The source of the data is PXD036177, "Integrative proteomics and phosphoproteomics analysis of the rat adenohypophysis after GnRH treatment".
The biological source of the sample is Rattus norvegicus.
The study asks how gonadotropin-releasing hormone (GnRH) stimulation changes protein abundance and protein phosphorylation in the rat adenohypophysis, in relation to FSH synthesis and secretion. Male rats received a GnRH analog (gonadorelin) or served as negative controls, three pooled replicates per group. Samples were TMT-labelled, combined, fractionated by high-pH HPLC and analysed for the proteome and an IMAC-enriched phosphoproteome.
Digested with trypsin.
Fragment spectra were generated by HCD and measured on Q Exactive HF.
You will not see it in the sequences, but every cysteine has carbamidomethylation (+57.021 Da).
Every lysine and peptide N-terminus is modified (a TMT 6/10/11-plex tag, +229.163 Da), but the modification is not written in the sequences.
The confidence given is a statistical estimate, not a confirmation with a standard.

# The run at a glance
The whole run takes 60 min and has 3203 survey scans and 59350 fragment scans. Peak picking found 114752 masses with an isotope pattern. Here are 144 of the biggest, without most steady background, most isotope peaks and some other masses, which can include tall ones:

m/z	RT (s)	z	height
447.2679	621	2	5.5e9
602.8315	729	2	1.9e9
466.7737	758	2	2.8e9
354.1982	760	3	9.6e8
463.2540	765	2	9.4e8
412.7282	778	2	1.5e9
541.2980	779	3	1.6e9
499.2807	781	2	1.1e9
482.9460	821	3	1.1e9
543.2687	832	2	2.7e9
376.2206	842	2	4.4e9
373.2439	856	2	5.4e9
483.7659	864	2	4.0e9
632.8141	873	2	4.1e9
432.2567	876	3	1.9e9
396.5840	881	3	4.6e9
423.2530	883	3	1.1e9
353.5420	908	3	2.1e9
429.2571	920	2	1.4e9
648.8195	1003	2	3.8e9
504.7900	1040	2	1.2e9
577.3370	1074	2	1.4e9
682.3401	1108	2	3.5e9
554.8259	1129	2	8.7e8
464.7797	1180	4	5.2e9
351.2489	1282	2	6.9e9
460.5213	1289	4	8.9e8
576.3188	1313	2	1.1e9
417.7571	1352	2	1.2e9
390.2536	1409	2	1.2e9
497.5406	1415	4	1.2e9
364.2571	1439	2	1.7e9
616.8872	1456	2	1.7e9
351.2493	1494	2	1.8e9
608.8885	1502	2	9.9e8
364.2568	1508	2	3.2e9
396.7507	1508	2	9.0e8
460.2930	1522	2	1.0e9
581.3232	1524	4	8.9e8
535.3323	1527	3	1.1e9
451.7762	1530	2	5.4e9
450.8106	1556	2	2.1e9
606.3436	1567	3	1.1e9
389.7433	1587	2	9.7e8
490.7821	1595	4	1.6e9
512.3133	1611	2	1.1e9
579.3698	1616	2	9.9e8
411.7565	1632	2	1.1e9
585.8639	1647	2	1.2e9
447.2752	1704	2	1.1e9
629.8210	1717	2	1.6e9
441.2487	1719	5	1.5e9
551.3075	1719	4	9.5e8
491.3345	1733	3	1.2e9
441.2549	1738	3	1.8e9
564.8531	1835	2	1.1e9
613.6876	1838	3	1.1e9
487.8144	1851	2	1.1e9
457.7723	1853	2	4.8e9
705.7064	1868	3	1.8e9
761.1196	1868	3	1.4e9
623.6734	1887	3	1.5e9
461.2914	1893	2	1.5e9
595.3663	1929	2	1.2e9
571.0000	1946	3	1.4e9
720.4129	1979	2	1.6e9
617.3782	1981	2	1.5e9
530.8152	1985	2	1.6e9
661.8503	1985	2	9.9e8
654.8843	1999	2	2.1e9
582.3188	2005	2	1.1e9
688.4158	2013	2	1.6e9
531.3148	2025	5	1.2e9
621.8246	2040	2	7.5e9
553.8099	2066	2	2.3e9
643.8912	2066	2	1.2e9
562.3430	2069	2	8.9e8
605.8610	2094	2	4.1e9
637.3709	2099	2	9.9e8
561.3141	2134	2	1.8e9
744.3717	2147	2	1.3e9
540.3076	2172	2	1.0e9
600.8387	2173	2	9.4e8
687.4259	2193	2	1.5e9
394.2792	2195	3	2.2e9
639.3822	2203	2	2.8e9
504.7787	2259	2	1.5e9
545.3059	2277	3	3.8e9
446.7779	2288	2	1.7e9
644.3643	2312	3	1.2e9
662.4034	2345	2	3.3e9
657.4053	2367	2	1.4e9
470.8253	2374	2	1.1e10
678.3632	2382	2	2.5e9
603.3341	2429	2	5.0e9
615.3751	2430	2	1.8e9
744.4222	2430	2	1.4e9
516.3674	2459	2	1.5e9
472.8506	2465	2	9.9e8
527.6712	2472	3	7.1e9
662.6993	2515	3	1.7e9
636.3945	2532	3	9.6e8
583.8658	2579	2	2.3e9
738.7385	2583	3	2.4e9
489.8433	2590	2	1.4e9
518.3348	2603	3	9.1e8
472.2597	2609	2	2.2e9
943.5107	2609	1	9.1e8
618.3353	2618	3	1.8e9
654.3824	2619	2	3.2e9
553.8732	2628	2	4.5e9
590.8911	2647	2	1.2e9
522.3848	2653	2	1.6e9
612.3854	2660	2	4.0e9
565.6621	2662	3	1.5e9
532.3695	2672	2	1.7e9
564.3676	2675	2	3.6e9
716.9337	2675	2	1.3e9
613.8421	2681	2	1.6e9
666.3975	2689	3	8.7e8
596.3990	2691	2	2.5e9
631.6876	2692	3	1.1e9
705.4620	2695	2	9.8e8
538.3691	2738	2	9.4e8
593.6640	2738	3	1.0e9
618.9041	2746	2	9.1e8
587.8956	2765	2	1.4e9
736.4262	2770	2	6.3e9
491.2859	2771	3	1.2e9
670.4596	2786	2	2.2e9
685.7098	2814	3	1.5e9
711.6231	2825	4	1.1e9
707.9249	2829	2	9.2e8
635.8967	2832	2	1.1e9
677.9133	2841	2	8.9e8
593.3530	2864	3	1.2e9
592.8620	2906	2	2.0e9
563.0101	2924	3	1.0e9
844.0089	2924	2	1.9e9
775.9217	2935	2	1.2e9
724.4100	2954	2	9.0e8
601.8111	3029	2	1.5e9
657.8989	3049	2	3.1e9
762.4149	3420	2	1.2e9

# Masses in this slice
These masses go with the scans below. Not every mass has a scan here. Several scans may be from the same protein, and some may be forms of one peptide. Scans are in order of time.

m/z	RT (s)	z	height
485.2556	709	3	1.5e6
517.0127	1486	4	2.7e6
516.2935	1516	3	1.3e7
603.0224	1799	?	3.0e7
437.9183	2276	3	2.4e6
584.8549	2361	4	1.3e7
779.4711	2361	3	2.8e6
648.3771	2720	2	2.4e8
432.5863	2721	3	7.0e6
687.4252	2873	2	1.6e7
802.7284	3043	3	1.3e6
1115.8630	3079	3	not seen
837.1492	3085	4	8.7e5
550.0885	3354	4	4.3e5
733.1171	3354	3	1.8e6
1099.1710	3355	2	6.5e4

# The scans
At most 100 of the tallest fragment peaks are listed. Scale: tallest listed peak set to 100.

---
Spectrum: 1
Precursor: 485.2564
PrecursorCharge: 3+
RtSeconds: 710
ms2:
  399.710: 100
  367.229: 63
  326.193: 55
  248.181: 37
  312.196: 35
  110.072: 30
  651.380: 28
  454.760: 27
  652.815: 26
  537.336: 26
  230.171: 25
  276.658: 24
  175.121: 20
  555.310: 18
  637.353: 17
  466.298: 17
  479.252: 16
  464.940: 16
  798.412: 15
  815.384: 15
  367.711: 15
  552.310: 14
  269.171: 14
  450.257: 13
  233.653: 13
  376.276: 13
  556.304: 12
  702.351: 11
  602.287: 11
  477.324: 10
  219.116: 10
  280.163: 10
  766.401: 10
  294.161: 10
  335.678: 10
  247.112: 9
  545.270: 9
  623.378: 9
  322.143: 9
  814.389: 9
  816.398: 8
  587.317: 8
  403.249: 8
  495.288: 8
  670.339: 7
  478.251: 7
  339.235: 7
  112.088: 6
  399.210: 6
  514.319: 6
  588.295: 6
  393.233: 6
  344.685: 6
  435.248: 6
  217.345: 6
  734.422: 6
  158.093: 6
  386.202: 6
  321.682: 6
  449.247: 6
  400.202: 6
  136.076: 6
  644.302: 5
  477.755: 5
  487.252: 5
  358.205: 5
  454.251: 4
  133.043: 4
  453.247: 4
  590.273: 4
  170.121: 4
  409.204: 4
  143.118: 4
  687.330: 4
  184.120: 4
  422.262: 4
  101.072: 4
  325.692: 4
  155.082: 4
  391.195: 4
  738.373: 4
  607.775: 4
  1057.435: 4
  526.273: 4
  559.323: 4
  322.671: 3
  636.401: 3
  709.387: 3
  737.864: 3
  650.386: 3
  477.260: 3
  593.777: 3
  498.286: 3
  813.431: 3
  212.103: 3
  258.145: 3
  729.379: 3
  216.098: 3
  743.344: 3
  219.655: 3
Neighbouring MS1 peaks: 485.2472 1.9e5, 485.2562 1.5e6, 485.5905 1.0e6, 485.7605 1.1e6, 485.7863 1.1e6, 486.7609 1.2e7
Ion assignments:
y1	376.28
y2	477.32
y3	637.35
y4	766.40
b2	450.26
b3	587.32
b3++	294.16
b4++	344.69
b5++	409.20
b4-H2O	670.34
b4-H2O++	335.68
b5-H2O++	400.20
a2	422.26
a3	559.32
precursor-H2O+++	479.25
immonium H	110.07
immonium C(cam)	133.04
immonium Y	136.08
cleaved tag	230.17
Best hit: GYHTECTK
Match probability: 0.98
Source protein: Rap guanine nucleotide exchange factor 2 (Rapgef2, A0ABK0LJJ5)
Apparently also in the isolation window: GGPGGPGGPGGPM(+15.99)GR (3+, m/z 484.91): y1 175.12, b4 498.29, b5 555.31, y6 590.27, y7 687.33, b7 709.39

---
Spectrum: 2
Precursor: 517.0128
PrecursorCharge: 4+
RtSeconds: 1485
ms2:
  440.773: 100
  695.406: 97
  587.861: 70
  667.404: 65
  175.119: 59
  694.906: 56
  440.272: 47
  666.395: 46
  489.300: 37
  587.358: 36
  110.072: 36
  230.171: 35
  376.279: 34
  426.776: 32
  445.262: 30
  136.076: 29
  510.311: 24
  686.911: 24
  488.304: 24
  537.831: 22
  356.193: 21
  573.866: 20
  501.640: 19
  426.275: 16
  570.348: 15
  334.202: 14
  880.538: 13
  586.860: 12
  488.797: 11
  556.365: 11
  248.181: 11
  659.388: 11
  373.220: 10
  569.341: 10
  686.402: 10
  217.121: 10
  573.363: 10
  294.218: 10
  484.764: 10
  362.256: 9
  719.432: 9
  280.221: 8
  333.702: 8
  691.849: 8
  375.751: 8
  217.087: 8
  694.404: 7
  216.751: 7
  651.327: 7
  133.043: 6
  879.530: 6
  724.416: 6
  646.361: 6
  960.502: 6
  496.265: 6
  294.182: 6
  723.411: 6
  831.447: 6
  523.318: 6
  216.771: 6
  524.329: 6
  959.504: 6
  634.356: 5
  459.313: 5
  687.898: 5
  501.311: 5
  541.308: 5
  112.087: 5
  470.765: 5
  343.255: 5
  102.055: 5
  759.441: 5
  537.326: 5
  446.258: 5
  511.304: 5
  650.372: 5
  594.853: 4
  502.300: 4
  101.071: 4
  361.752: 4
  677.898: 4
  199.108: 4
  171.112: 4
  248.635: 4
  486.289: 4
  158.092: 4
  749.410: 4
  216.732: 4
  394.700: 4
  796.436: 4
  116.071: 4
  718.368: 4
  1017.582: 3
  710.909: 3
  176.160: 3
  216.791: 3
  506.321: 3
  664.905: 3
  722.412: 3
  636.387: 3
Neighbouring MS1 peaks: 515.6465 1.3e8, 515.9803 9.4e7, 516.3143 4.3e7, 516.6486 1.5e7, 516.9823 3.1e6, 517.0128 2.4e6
Ion assignments:
y1	376.28
y2	523.32
b4	718.37
b5	831.45
b6++	484.76
b7++	541.31
b10++	691.85
y2-CH4SO	459.31
immonium H	110.07
immonium C(cam)	133.04
immonium Y	136.08
cleaved tag	230.17
Best hit: YSTHLHLADDCM(+15.99)K
Match probability: 0.90
Source protein: Syntaxin-binding protein 2 (Stxbp2, Q62753)

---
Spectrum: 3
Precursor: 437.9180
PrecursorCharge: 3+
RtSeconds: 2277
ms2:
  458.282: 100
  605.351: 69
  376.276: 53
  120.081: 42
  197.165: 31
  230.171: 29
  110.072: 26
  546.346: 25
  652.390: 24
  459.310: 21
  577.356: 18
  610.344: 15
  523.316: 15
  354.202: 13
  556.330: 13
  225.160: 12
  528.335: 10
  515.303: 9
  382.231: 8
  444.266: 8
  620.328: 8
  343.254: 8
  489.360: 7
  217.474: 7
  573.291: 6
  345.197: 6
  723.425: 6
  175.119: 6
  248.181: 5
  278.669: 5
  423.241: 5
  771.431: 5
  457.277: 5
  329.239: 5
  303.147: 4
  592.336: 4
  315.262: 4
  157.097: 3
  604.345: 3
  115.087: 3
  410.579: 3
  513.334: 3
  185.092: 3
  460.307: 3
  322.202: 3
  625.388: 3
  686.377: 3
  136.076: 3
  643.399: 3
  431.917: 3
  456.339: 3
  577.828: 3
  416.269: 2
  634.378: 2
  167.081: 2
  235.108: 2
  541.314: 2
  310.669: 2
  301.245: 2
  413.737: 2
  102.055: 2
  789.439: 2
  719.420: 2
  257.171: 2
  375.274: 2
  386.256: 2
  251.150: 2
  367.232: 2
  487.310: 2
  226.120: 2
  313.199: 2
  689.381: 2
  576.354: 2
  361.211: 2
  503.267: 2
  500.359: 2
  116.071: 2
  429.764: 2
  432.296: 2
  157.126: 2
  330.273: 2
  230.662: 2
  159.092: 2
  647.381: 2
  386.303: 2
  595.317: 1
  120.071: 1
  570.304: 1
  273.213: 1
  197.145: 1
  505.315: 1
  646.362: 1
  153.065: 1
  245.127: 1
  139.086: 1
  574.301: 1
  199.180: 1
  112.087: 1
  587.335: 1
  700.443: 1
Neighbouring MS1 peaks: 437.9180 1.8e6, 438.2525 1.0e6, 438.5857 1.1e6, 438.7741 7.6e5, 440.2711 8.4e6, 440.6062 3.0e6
Ion assignments:
y1	376.28
y2	523.32
y3	610.34
y4++	354.20
b1	343.25
b2	458.28
b3	605.35
b5	789.44
y3-CH4SO	546.35
y3-H2O	592.34
y4-CH4SO	643.40
y4-H2O	689.38
y4-CH4SO++	322.20
y4-H2O++	345.20
b3-H2O	587.34
b5-H2O	771.43
a1	315.26
a3	577.36
precursor-H2O+++	431.92
internal PS-CO	157.10
internal PS-H2O	167.08
internal PS	185.09
internal FP	245.13
immonium F	120.08
cleaved tag	230.17
Best hit: LDFPSM(+15.99)K
Match probability: 0.99
Source protein: Lactoylglutathione lyase (Glo1, Q6P7Q4)

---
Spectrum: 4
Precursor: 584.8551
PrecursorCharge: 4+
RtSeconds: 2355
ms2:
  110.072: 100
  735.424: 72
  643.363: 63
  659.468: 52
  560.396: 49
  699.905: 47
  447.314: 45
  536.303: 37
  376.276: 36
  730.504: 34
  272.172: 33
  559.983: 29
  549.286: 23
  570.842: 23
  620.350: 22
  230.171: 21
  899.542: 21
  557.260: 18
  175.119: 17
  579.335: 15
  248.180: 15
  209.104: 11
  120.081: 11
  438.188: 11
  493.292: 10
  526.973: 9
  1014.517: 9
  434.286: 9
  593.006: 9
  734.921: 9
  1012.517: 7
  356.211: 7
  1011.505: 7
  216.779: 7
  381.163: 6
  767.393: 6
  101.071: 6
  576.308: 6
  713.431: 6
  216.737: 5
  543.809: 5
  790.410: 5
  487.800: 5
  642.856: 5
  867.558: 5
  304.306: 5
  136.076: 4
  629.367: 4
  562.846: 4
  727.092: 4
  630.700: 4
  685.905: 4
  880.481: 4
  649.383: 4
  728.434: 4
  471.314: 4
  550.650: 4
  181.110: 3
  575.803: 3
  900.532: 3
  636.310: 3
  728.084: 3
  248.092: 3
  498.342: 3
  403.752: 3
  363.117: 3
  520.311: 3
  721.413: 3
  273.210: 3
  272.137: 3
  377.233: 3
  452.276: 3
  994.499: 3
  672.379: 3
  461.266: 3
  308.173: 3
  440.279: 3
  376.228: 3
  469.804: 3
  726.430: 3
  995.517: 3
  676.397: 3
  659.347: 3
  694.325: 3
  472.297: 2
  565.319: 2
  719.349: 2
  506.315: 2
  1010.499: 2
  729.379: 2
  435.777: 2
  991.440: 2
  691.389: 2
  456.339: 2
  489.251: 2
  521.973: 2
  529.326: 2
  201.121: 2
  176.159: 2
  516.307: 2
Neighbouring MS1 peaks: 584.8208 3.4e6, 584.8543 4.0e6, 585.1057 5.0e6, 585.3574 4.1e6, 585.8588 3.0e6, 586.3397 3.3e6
Ion assignments:
y1	376.28
y2	447.31
y3	560.40
y4	659.47
y5	730.50
y6	867.56
y6++	434.29
y7++	469.80
b4++	435.78
b5++	493.29
b6++	543.81
b7++	579.34
b8++	643.36
b9++	699.91
b10++	735.42
b11+++	536.30
b12+++	559.98
b13+++	593.01
b14+++	630.70
b9-NH3++	691.39
internal AH-CO	181.11
internal AH	209.10
internal HAV	308.17
immonium Q	101.07
immonium H	110.07
cleaved tag	230.17
Best hit: KGPEDTAQLAHAVLAK
Match probability: 0.99
Source protein: Syntaxin-binding protein 2 (Stxbp2, Q62753)

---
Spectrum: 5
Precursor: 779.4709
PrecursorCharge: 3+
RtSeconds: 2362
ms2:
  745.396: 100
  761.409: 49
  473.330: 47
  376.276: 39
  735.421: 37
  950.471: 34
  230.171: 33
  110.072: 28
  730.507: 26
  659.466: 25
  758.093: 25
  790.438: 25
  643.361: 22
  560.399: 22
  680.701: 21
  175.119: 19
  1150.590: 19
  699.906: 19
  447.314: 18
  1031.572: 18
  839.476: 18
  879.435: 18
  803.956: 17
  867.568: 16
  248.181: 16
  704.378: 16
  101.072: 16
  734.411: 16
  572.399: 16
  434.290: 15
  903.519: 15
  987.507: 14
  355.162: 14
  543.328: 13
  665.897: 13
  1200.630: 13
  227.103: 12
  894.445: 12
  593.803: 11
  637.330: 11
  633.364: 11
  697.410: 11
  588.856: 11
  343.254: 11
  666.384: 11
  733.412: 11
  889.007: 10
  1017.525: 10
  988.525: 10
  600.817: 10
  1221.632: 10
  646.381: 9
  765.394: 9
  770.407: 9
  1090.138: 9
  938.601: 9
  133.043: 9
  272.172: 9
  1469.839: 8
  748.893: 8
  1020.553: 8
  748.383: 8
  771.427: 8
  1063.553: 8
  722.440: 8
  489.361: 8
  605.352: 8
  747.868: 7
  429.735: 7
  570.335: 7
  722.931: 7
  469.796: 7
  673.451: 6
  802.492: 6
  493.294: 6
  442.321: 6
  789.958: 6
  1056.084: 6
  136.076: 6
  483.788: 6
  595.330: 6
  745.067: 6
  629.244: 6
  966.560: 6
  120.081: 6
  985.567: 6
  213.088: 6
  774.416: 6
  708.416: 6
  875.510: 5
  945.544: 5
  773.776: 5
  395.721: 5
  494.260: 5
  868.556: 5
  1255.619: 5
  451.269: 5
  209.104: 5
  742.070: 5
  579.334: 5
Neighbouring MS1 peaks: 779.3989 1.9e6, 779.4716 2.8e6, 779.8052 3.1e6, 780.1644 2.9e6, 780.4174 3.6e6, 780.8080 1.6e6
Same neutral mass as scan 4, at another charge and at about the same time. The peaks in common include scan 4's b10++, y1, y2, y3, y4, y5, y6 and y6++.
Ion assignments:
y1	376.28
y2	447.31
y3	560.40
y4	659.47
y5	730.51
y6	867.57
y6++	434.29
y7	938.60
b5	985.57
b5++	493.29
b7++	579.33
b8++	643.36
b9++	699.91
b10	1469.84
b10++	735.42
b11++	803.96
b12++	839.48
b13++	889.01
b14++	945.54
b7-H2O++	570.34
immonium Q	101.07
immonium H	110.07
cleaved tag	230.17
Best hit: KGPEDTAQLAHAVLAK
Match probability: 0.99
Source protein: Syntaxin-binding protein 2 (Stxbp2, Q62753)

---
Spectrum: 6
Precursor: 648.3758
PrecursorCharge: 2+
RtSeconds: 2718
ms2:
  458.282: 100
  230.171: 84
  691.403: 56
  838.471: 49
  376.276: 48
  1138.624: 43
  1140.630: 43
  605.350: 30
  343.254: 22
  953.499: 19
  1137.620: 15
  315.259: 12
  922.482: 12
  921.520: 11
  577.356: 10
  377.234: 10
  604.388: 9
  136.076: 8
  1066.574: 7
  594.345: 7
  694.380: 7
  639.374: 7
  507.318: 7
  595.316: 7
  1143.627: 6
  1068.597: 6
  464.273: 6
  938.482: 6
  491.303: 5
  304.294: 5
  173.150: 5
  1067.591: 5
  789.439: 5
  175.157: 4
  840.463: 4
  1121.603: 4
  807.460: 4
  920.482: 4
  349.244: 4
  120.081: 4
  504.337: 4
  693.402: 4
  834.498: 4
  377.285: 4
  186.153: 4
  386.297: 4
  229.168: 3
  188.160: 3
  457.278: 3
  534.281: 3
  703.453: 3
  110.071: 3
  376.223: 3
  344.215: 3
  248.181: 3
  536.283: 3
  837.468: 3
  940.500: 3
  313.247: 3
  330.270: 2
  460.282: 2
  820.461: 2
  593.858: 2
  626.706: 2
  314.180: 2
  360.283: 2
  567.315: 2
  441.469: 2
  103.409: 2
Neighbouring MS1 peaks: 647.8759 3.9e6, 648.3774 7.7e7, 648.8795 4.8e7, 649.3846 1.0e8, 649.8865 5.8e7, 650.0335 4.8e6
Relative to scan 3, the neutral mass is about 16.00 Da lighter. Recurring here: scan 3's b1, b2, b3, b5 and y1. Shifted by that mass: that scan's y2 to 507.32, y3 to 594.35.
Ion assignments:
y1	376.28
y2	507.32
y3	594.35
y4	691.40
y5	838.47
y6	953.50
b1	343.25
b2	458.28
b3	605.35
b5	789.44
b6	920.48
y5-H2O	820.46
a1	315.26
a3	577.36
precursor-H2O++	639.37
immonium F	120.08
cleaved tag	230.17
Best hit: LDFPSMK
Match probability: 0.99
Source protein: Lactoylglutathione lyase (Glo1, Q6P7Q4)

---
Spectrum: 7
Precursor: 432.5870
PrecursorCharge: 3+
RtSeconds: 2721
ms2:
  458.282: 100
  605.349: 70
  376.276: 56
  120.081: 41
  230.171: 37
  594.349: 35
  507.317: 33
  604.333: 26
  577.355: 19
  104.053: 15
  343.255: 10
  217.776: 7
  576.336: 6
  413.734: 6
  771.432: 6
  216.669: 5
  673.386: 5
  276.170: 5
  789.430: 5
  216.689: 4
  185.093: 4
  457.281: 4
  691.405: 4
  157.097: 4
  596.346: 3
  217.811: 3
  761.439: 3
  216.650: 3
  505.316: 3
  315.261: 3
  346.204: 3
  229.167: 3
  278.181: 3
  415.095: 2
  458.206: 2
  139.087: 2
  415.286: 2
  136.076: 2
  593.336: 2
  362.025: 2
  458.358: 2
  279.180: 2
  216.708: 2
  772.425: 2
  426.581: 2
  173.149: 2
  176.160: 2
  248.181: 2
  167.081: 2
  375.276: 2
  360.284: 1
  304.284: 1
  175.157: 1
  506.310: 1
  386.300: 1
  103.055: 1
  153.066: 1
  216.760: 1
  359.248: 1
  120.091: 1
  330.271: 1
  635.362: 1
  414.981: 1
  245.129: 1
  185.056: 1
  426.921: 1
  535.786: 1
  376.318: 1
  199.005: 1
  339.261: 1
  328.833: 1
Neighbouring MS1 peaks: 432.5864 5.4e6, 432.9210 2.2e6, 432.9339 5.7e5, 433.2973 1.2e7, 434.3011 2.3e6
Same neutral mass as scan 6, in a different charge state and at about the same time. Shared peaks include that scan's b1, b2, b3, b5, y1, y2, y3 and y4.
Ion assignments:
y1	376.28
y2	507.32
y3	594.35
y4	691.41
y4++	346.20
b1	343.26
b2	458.28
b3	605.35
b5	789.43
y1-NH3	359.25
y3-H2O	576.34
y4-H2O	673.39
b5-H2O	771.43
a1	315.26
a3	577.36
a5	761.44
precursor-H2O+++	426.58
internal PS-CO	157.10
internal PS-H2O	167.08
internal PS	185.09
internal FP	245.13
immonium M	104.05
immonium F	120.08
cleaved tag	230.17
Best hit: LDFPSMK
Match probability: 0.99
Source protein: Lactoylglutathione lyase (Glo1, Q6P7Q4)

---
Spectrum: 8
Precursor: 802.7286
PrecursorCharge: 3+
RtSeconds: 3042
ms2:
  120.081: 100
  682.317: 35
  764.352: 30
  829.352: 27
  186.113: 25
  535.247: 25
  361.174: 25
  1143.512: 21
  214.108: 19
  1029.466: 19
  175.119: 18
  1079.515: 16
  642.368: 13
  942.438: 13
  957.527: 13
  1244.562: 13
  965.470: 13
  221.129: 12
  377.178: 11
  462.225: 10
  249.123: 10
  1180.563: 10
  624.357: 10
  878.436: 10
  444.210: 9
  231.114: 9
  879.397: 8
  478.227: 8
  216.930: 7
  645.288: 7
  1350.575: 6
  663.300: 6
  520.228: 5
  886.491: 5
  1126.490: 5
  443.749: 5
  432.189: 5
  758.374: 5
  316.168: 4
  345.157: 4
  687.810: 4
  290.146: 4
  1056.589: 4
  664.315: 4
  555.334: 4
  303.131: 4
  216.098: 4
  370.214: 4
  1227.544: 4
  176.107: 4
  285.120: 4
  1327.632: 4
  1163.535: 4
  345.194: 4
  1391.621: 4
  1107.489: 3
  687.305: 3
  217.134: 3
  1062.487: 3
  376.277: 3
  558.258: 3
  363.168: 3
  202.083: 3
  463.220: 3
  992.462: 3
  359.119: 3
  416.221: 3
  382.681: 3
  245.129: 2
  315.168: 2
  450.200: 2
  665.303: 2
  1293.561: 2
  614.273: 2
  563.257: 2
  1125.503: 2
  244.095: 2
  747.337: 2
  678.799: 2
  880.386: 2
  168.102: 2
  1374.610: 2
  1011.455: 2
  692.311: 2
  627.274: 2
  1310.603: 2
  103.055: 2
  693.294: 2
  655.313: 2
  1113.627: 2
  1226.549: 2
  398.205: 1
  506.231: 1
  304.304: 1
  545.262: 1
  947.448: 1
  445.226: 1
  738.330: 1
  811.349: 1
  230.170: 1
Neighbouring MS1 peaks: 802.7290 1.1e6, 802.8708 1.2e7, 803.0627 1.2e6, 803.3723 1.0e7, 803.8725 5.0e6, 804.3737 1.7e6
Ion assignments:
y1	175.12
y4	520.23
y6	764.35
y6++	382.68
y8	992.46
y9	1107.49
y11	1293.56
y12	1350.58
b1	345.19
b3	555.33
b4	642.37
b6	886.49
b7	957.53
b8	1056.59
b9	1113.63
b4-H2O	624.36
internal GGE	244.10
internal PFA	316.17
internal GGED	359.12
immonium F	120.08
cleaved tag	230.17
Best hit: DPLSPFAVGGEDLDPFGCQR
Match probability: 0.99
Source protein: Proteasome inhibitor PI31 subunit (Psmf1, Q5XIU5)

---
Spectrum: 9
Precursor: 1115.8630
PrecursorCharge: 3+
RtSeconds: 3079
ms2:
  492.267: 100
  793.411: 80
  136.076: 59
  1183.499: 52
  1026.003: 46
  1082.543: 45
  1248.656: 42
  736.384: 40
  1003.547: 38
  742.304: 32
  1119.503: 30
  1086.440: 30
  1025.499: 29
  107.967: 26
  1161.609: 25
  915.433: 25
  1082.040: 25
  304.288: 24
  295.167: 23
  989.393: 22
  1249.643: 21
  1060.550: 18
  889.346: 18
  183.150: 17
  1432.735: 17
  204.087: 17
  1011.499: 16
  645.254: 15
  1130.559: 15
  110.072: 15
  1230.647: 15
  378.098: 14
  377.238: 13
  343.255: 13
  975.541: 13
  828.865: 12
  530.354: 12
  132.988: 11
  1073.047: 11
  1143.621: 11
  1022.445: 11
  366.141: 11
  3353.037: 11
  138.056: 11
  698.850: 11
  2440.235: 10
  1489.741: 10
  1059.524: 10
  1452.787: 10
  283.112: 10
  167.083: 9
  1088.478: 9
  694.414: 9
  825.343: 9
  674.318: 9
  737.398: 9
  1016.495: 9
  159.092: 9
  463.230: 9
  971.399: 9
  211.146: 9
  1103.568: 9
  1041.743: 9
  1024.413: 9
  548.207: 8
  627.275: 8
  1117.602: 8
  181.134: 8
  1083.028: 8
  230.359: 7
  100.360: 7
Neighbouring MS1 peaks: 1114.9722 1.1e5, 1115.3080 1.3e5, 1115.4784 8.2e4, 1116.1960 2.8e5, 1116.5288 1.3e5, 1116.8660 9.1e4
Ion assignments:
y2	295.17
y8	989.39
y9	1086.44
y10	1183.50
b1	377.24
b2	492.27
b4	736.38
b5	793.41
b7	1003.55
b8	1060.55
b9	1161.61
b10	1248.66
b12	1432.74
b13	1489.74
b18++	1025.50
b19++	1082.04
b20++	1130.56
y8-H2O	971.40
y9-CH4SO	1022.45
y10-CH4SO	1119.50
b9-H2O	1143.62
b10-H2O	1230.65
b18-H2O++	1016.50
b19-H2O++	1073.05
internal PI-CO	183.15
internal PI	211.15
internal DDM(+15.99)	378.10
internal PDHL	463.23
internal PPPGYD	627.28
internal PPGYDD	645.25
immonium H	110.07
immonium Y	136.08
b18++ M+1	1026.00
b19++ M+1	1082.54
Best hit: FDPFGPIGTSPSGPNPDHLPPPGYDDM(+15.99)YL
Match probability: 0.99
Source protein: Proteasome inhibitor PI31 subunit (Psmf1, Q5XIU5)

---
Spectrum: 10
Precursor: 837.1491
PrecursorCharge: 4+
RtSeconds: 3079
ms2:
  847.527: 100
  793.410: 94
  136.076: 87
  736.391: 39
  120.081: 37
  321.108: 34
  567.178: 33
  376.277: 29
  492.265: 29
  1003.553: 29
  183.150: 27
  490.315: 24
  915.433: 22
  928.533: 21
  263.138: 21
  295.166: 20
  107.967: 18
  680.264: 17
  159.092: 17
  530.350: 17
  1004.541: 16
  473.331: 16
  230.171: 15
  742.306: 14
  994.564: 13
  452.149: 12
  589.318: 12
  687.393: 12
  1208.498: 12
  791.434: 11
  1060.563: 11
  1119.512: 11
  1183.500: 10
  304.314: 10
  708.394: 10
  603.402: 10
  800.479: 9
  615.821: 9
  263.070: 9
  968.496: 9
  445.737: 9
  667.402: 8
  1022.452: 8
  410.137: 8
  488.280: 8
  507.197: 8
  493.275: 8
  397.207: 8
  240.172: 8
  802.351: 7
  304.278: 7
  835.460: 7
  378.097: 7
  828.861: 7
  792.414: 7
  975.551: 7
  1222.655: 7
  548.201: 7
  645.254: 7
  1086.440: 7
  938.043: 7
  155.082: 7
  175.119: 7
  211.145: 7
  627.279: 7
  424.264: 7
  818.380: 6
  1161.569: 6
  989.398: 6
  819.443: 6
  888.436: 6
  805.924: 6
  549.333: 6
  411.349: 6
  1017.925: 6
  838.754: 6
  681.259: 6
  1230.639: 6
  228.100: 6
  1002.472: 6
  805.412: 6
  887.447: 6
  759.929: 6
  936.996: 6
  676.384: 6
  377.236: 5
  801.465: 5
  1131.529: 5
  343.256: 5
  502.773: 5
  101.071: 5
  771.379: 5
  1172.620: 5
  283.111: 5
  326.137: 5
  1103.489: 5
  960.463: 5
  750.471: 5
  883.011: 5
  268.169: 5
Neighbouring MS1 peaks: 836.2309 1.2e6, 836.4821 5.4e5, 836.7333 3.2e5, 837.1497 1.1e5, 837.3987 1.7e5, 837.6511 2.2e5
Same neutral mass as scan 9, at another charge and at about the same time. Shared peaks include that scan's b4, b5, b7, b8, y2, y8, y9 and y10.
Ion assignments:
y2	295.17
y8	989.40
y9	1086.44
y10	1183.50
b1	377.24
b2	492.27
b3	589.32
b4	736.39
b5	793.41
b7	1003.55
b8	1060.56
y9-CH4SO	1022.45
b10-H2O	1230.64
a4	708.39
a7	975.55
internal DDM(+15.99)	378.10
internal PGYDD	548.20
internal PPPGYD	627.28
internal PPGYDD	645.25
immonium F	120.08
immonium Y	136.08
cleaved tag	230.17
Best hit: FDPFGPIGTSPSGPNPDHLPPPGYDDM(+15.99)YL
Match probability: 0.90
Source protein: Proteasome inhibitor PI31 subunit (Psmf1, Q5XIU5)

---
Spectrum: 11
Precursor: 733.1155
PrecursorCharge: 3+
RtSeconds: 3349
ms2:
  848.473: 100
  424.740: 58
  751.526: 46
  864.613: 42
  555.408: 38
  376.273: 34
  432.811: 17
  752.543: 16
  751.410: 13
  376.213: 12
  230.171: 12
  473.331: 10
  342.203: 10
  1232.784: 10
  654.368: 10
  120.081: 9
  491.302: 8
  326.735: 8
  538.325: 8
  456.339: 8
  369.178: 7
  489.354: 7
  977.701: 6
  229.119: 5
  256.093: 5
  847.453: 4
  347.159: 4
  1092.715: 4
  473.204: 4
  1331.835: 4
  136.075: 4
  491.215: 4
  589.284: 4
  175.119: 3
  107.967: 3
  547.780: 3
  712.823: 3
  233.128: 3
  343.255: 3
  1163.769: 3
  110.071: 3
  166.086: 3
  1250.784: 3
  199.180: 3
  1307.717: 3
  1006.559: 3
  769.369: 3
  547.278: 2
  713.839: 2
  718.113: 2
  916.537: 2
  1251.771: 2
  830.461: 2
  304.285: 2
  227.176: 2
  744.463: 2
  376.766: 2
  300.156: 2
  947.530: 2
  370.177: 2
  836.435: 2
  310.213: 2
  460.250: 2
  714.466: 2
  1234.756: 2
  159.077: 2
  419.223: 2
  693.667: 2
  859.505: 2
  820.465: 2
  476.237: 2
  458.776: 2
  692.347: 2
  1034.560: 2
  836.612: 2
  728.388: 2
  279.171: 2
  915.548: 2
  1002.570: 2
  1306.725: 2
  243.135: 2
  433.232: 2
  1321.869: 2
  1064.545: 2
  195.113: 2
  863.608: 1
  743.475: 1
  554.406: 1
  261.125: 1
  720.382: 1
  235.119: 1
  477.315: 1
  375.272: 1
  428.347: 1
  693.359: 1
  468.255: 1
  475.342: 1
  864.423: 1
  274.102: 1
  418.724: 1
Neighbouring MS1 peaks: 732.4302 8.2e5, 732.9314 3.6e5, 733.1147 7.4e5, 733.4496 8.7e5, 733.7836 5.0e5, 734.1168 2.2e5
Ion assignments:
y1	376.27
y2	491.30
y3	654.37
y4	751.41
y4++	376.21
y5	848.47
y5++	424.74
y6	947.53
y7	1034.56
b1	343.26
b2	456.34
b3	555.41
b5	751.53
b6	864.61
b7	977.70
b8	1092.72
b9	1163.77
b10	1250.78
y5-H2O	830.46
b10-H2O	1232.78
b11-H2O	1331.84
a2	428.35
a6	836.61
internal AS	159.08
internal PP	195.11
internal LL-CO	199.18
internal LL	227.18
internal LD	229.12
internal PY-CO	233.13
internal DAS-H2O	256.09
internal PY	261.13
internal DAS	274.10
internal LDA	300.16
internal IVP	310.21
internal LLD	342.20
internal PPYD	473.20
internal PVLLD	538.33
immonium Y	136.08
cleaved tag	230.17
Best hit: LIVPVLLDASVPPYDK
Match probability: 0.99
Source protein: Syntaxin-binding protein 2 (Stxbp2, Q62753)

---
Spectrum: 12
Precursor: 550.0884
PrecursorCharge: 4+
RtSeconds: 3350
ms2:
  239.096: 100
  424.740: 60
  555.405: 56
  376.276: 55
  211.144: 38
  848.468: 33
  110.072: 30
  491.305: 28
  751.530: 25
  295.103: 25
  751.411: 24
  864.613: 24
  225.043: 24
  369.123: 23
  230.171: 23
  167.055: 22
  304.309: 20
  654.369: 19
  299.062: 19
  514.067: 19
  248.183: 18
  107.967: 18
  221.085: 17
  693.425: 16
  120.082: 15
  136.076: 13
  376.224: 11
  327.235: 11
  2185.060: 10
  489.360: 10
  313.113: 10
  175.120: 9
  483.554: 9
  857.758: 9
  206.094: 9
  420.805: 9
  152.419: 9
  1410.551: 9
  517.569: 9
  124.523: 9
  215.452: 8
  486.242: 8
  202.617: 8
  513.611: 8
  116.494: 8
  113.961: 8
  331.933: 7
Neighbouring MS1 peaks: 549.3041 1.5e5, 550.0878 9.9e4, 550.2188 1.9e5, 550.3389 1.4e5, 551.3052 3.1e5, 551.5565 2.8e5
Same neutral mass as scan 11, in a different charge state and at about the same time. Recurring here: that scan's b5, b6, y1, y2, y3, y4, y5 and y5++.
Ion assignments:
y1	376.28
y2	491.31
y3	654.37
y4	751.41
y5	848.47
y5++	424.74
b3	555.41
b5	751.53
b6	864.61
immonium Y	136.08
cleaved tag	230.17
Best hit: LIVPVLLDASVPPYDK
Match probability: 0.99
Source protein: Syntaxin-binding protein 2 (Stxbp2, Q62753)

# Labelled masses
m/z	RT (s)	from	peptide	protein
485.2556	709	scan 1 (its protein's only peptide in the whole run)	GYHTECTK	Rapgef2 (rests on one peptide)
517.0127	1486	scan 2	YSTHLHLADDCM(+15.99)K	Stxbp2
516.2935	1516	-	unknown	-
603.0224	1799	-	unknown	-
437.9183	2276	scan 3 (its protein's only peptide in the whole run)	LDFPSM(+15.99)K	Glo1 (rests on one peptide)
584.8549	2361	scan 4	KGPEDTAQLAHAVLAK	Stxbp2
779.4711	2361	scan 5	KGPEDTAQLAHAVLAK	Stxbp2
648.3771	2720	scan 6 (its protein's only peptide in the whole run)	LDFPSMK	Glo1 (rests on one peptide)
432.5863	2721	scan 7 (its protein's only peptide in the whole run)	LDFPSMK	Glo1 (rests on one peptide)
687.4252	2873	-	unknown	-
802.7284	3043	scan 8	DPLSPFAVGGEDLDPFGCQR	Psmf1
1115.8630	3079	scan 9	FDPFGPIGTSPSGPNPDHLPPPGYDDM(+15.99)YL	Psmf1
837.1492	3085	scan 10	FDPFGPIGTSPSGPNPDHLPPPGYDDM(+15.99)YL	Psmf1
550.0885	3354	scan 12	LIVPVLLDASVPPYDK	Stxbp2
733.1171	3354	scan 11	LIVPVLLDASVPPYDK	Stxbp2
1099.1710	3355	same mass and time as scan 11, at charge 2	LIVPVLLDASVPPYDK	Stxbp2

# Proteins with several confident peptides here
- Scans 2, 4, 5, 11 and 12: 3 peptides of Syntaxin-binding protein 2 (Stxbp2, Q62753). These scans cover residues 193-208, 343-355 and 388-403 of its 594 residues.
- Scans 8, 9 and 10: 2 peptides of Proteasome inhibitor PI31 subunit (Psmf1, Q5XIU5). These scans cover residues 186-205 and 243-271 of its 271 residues.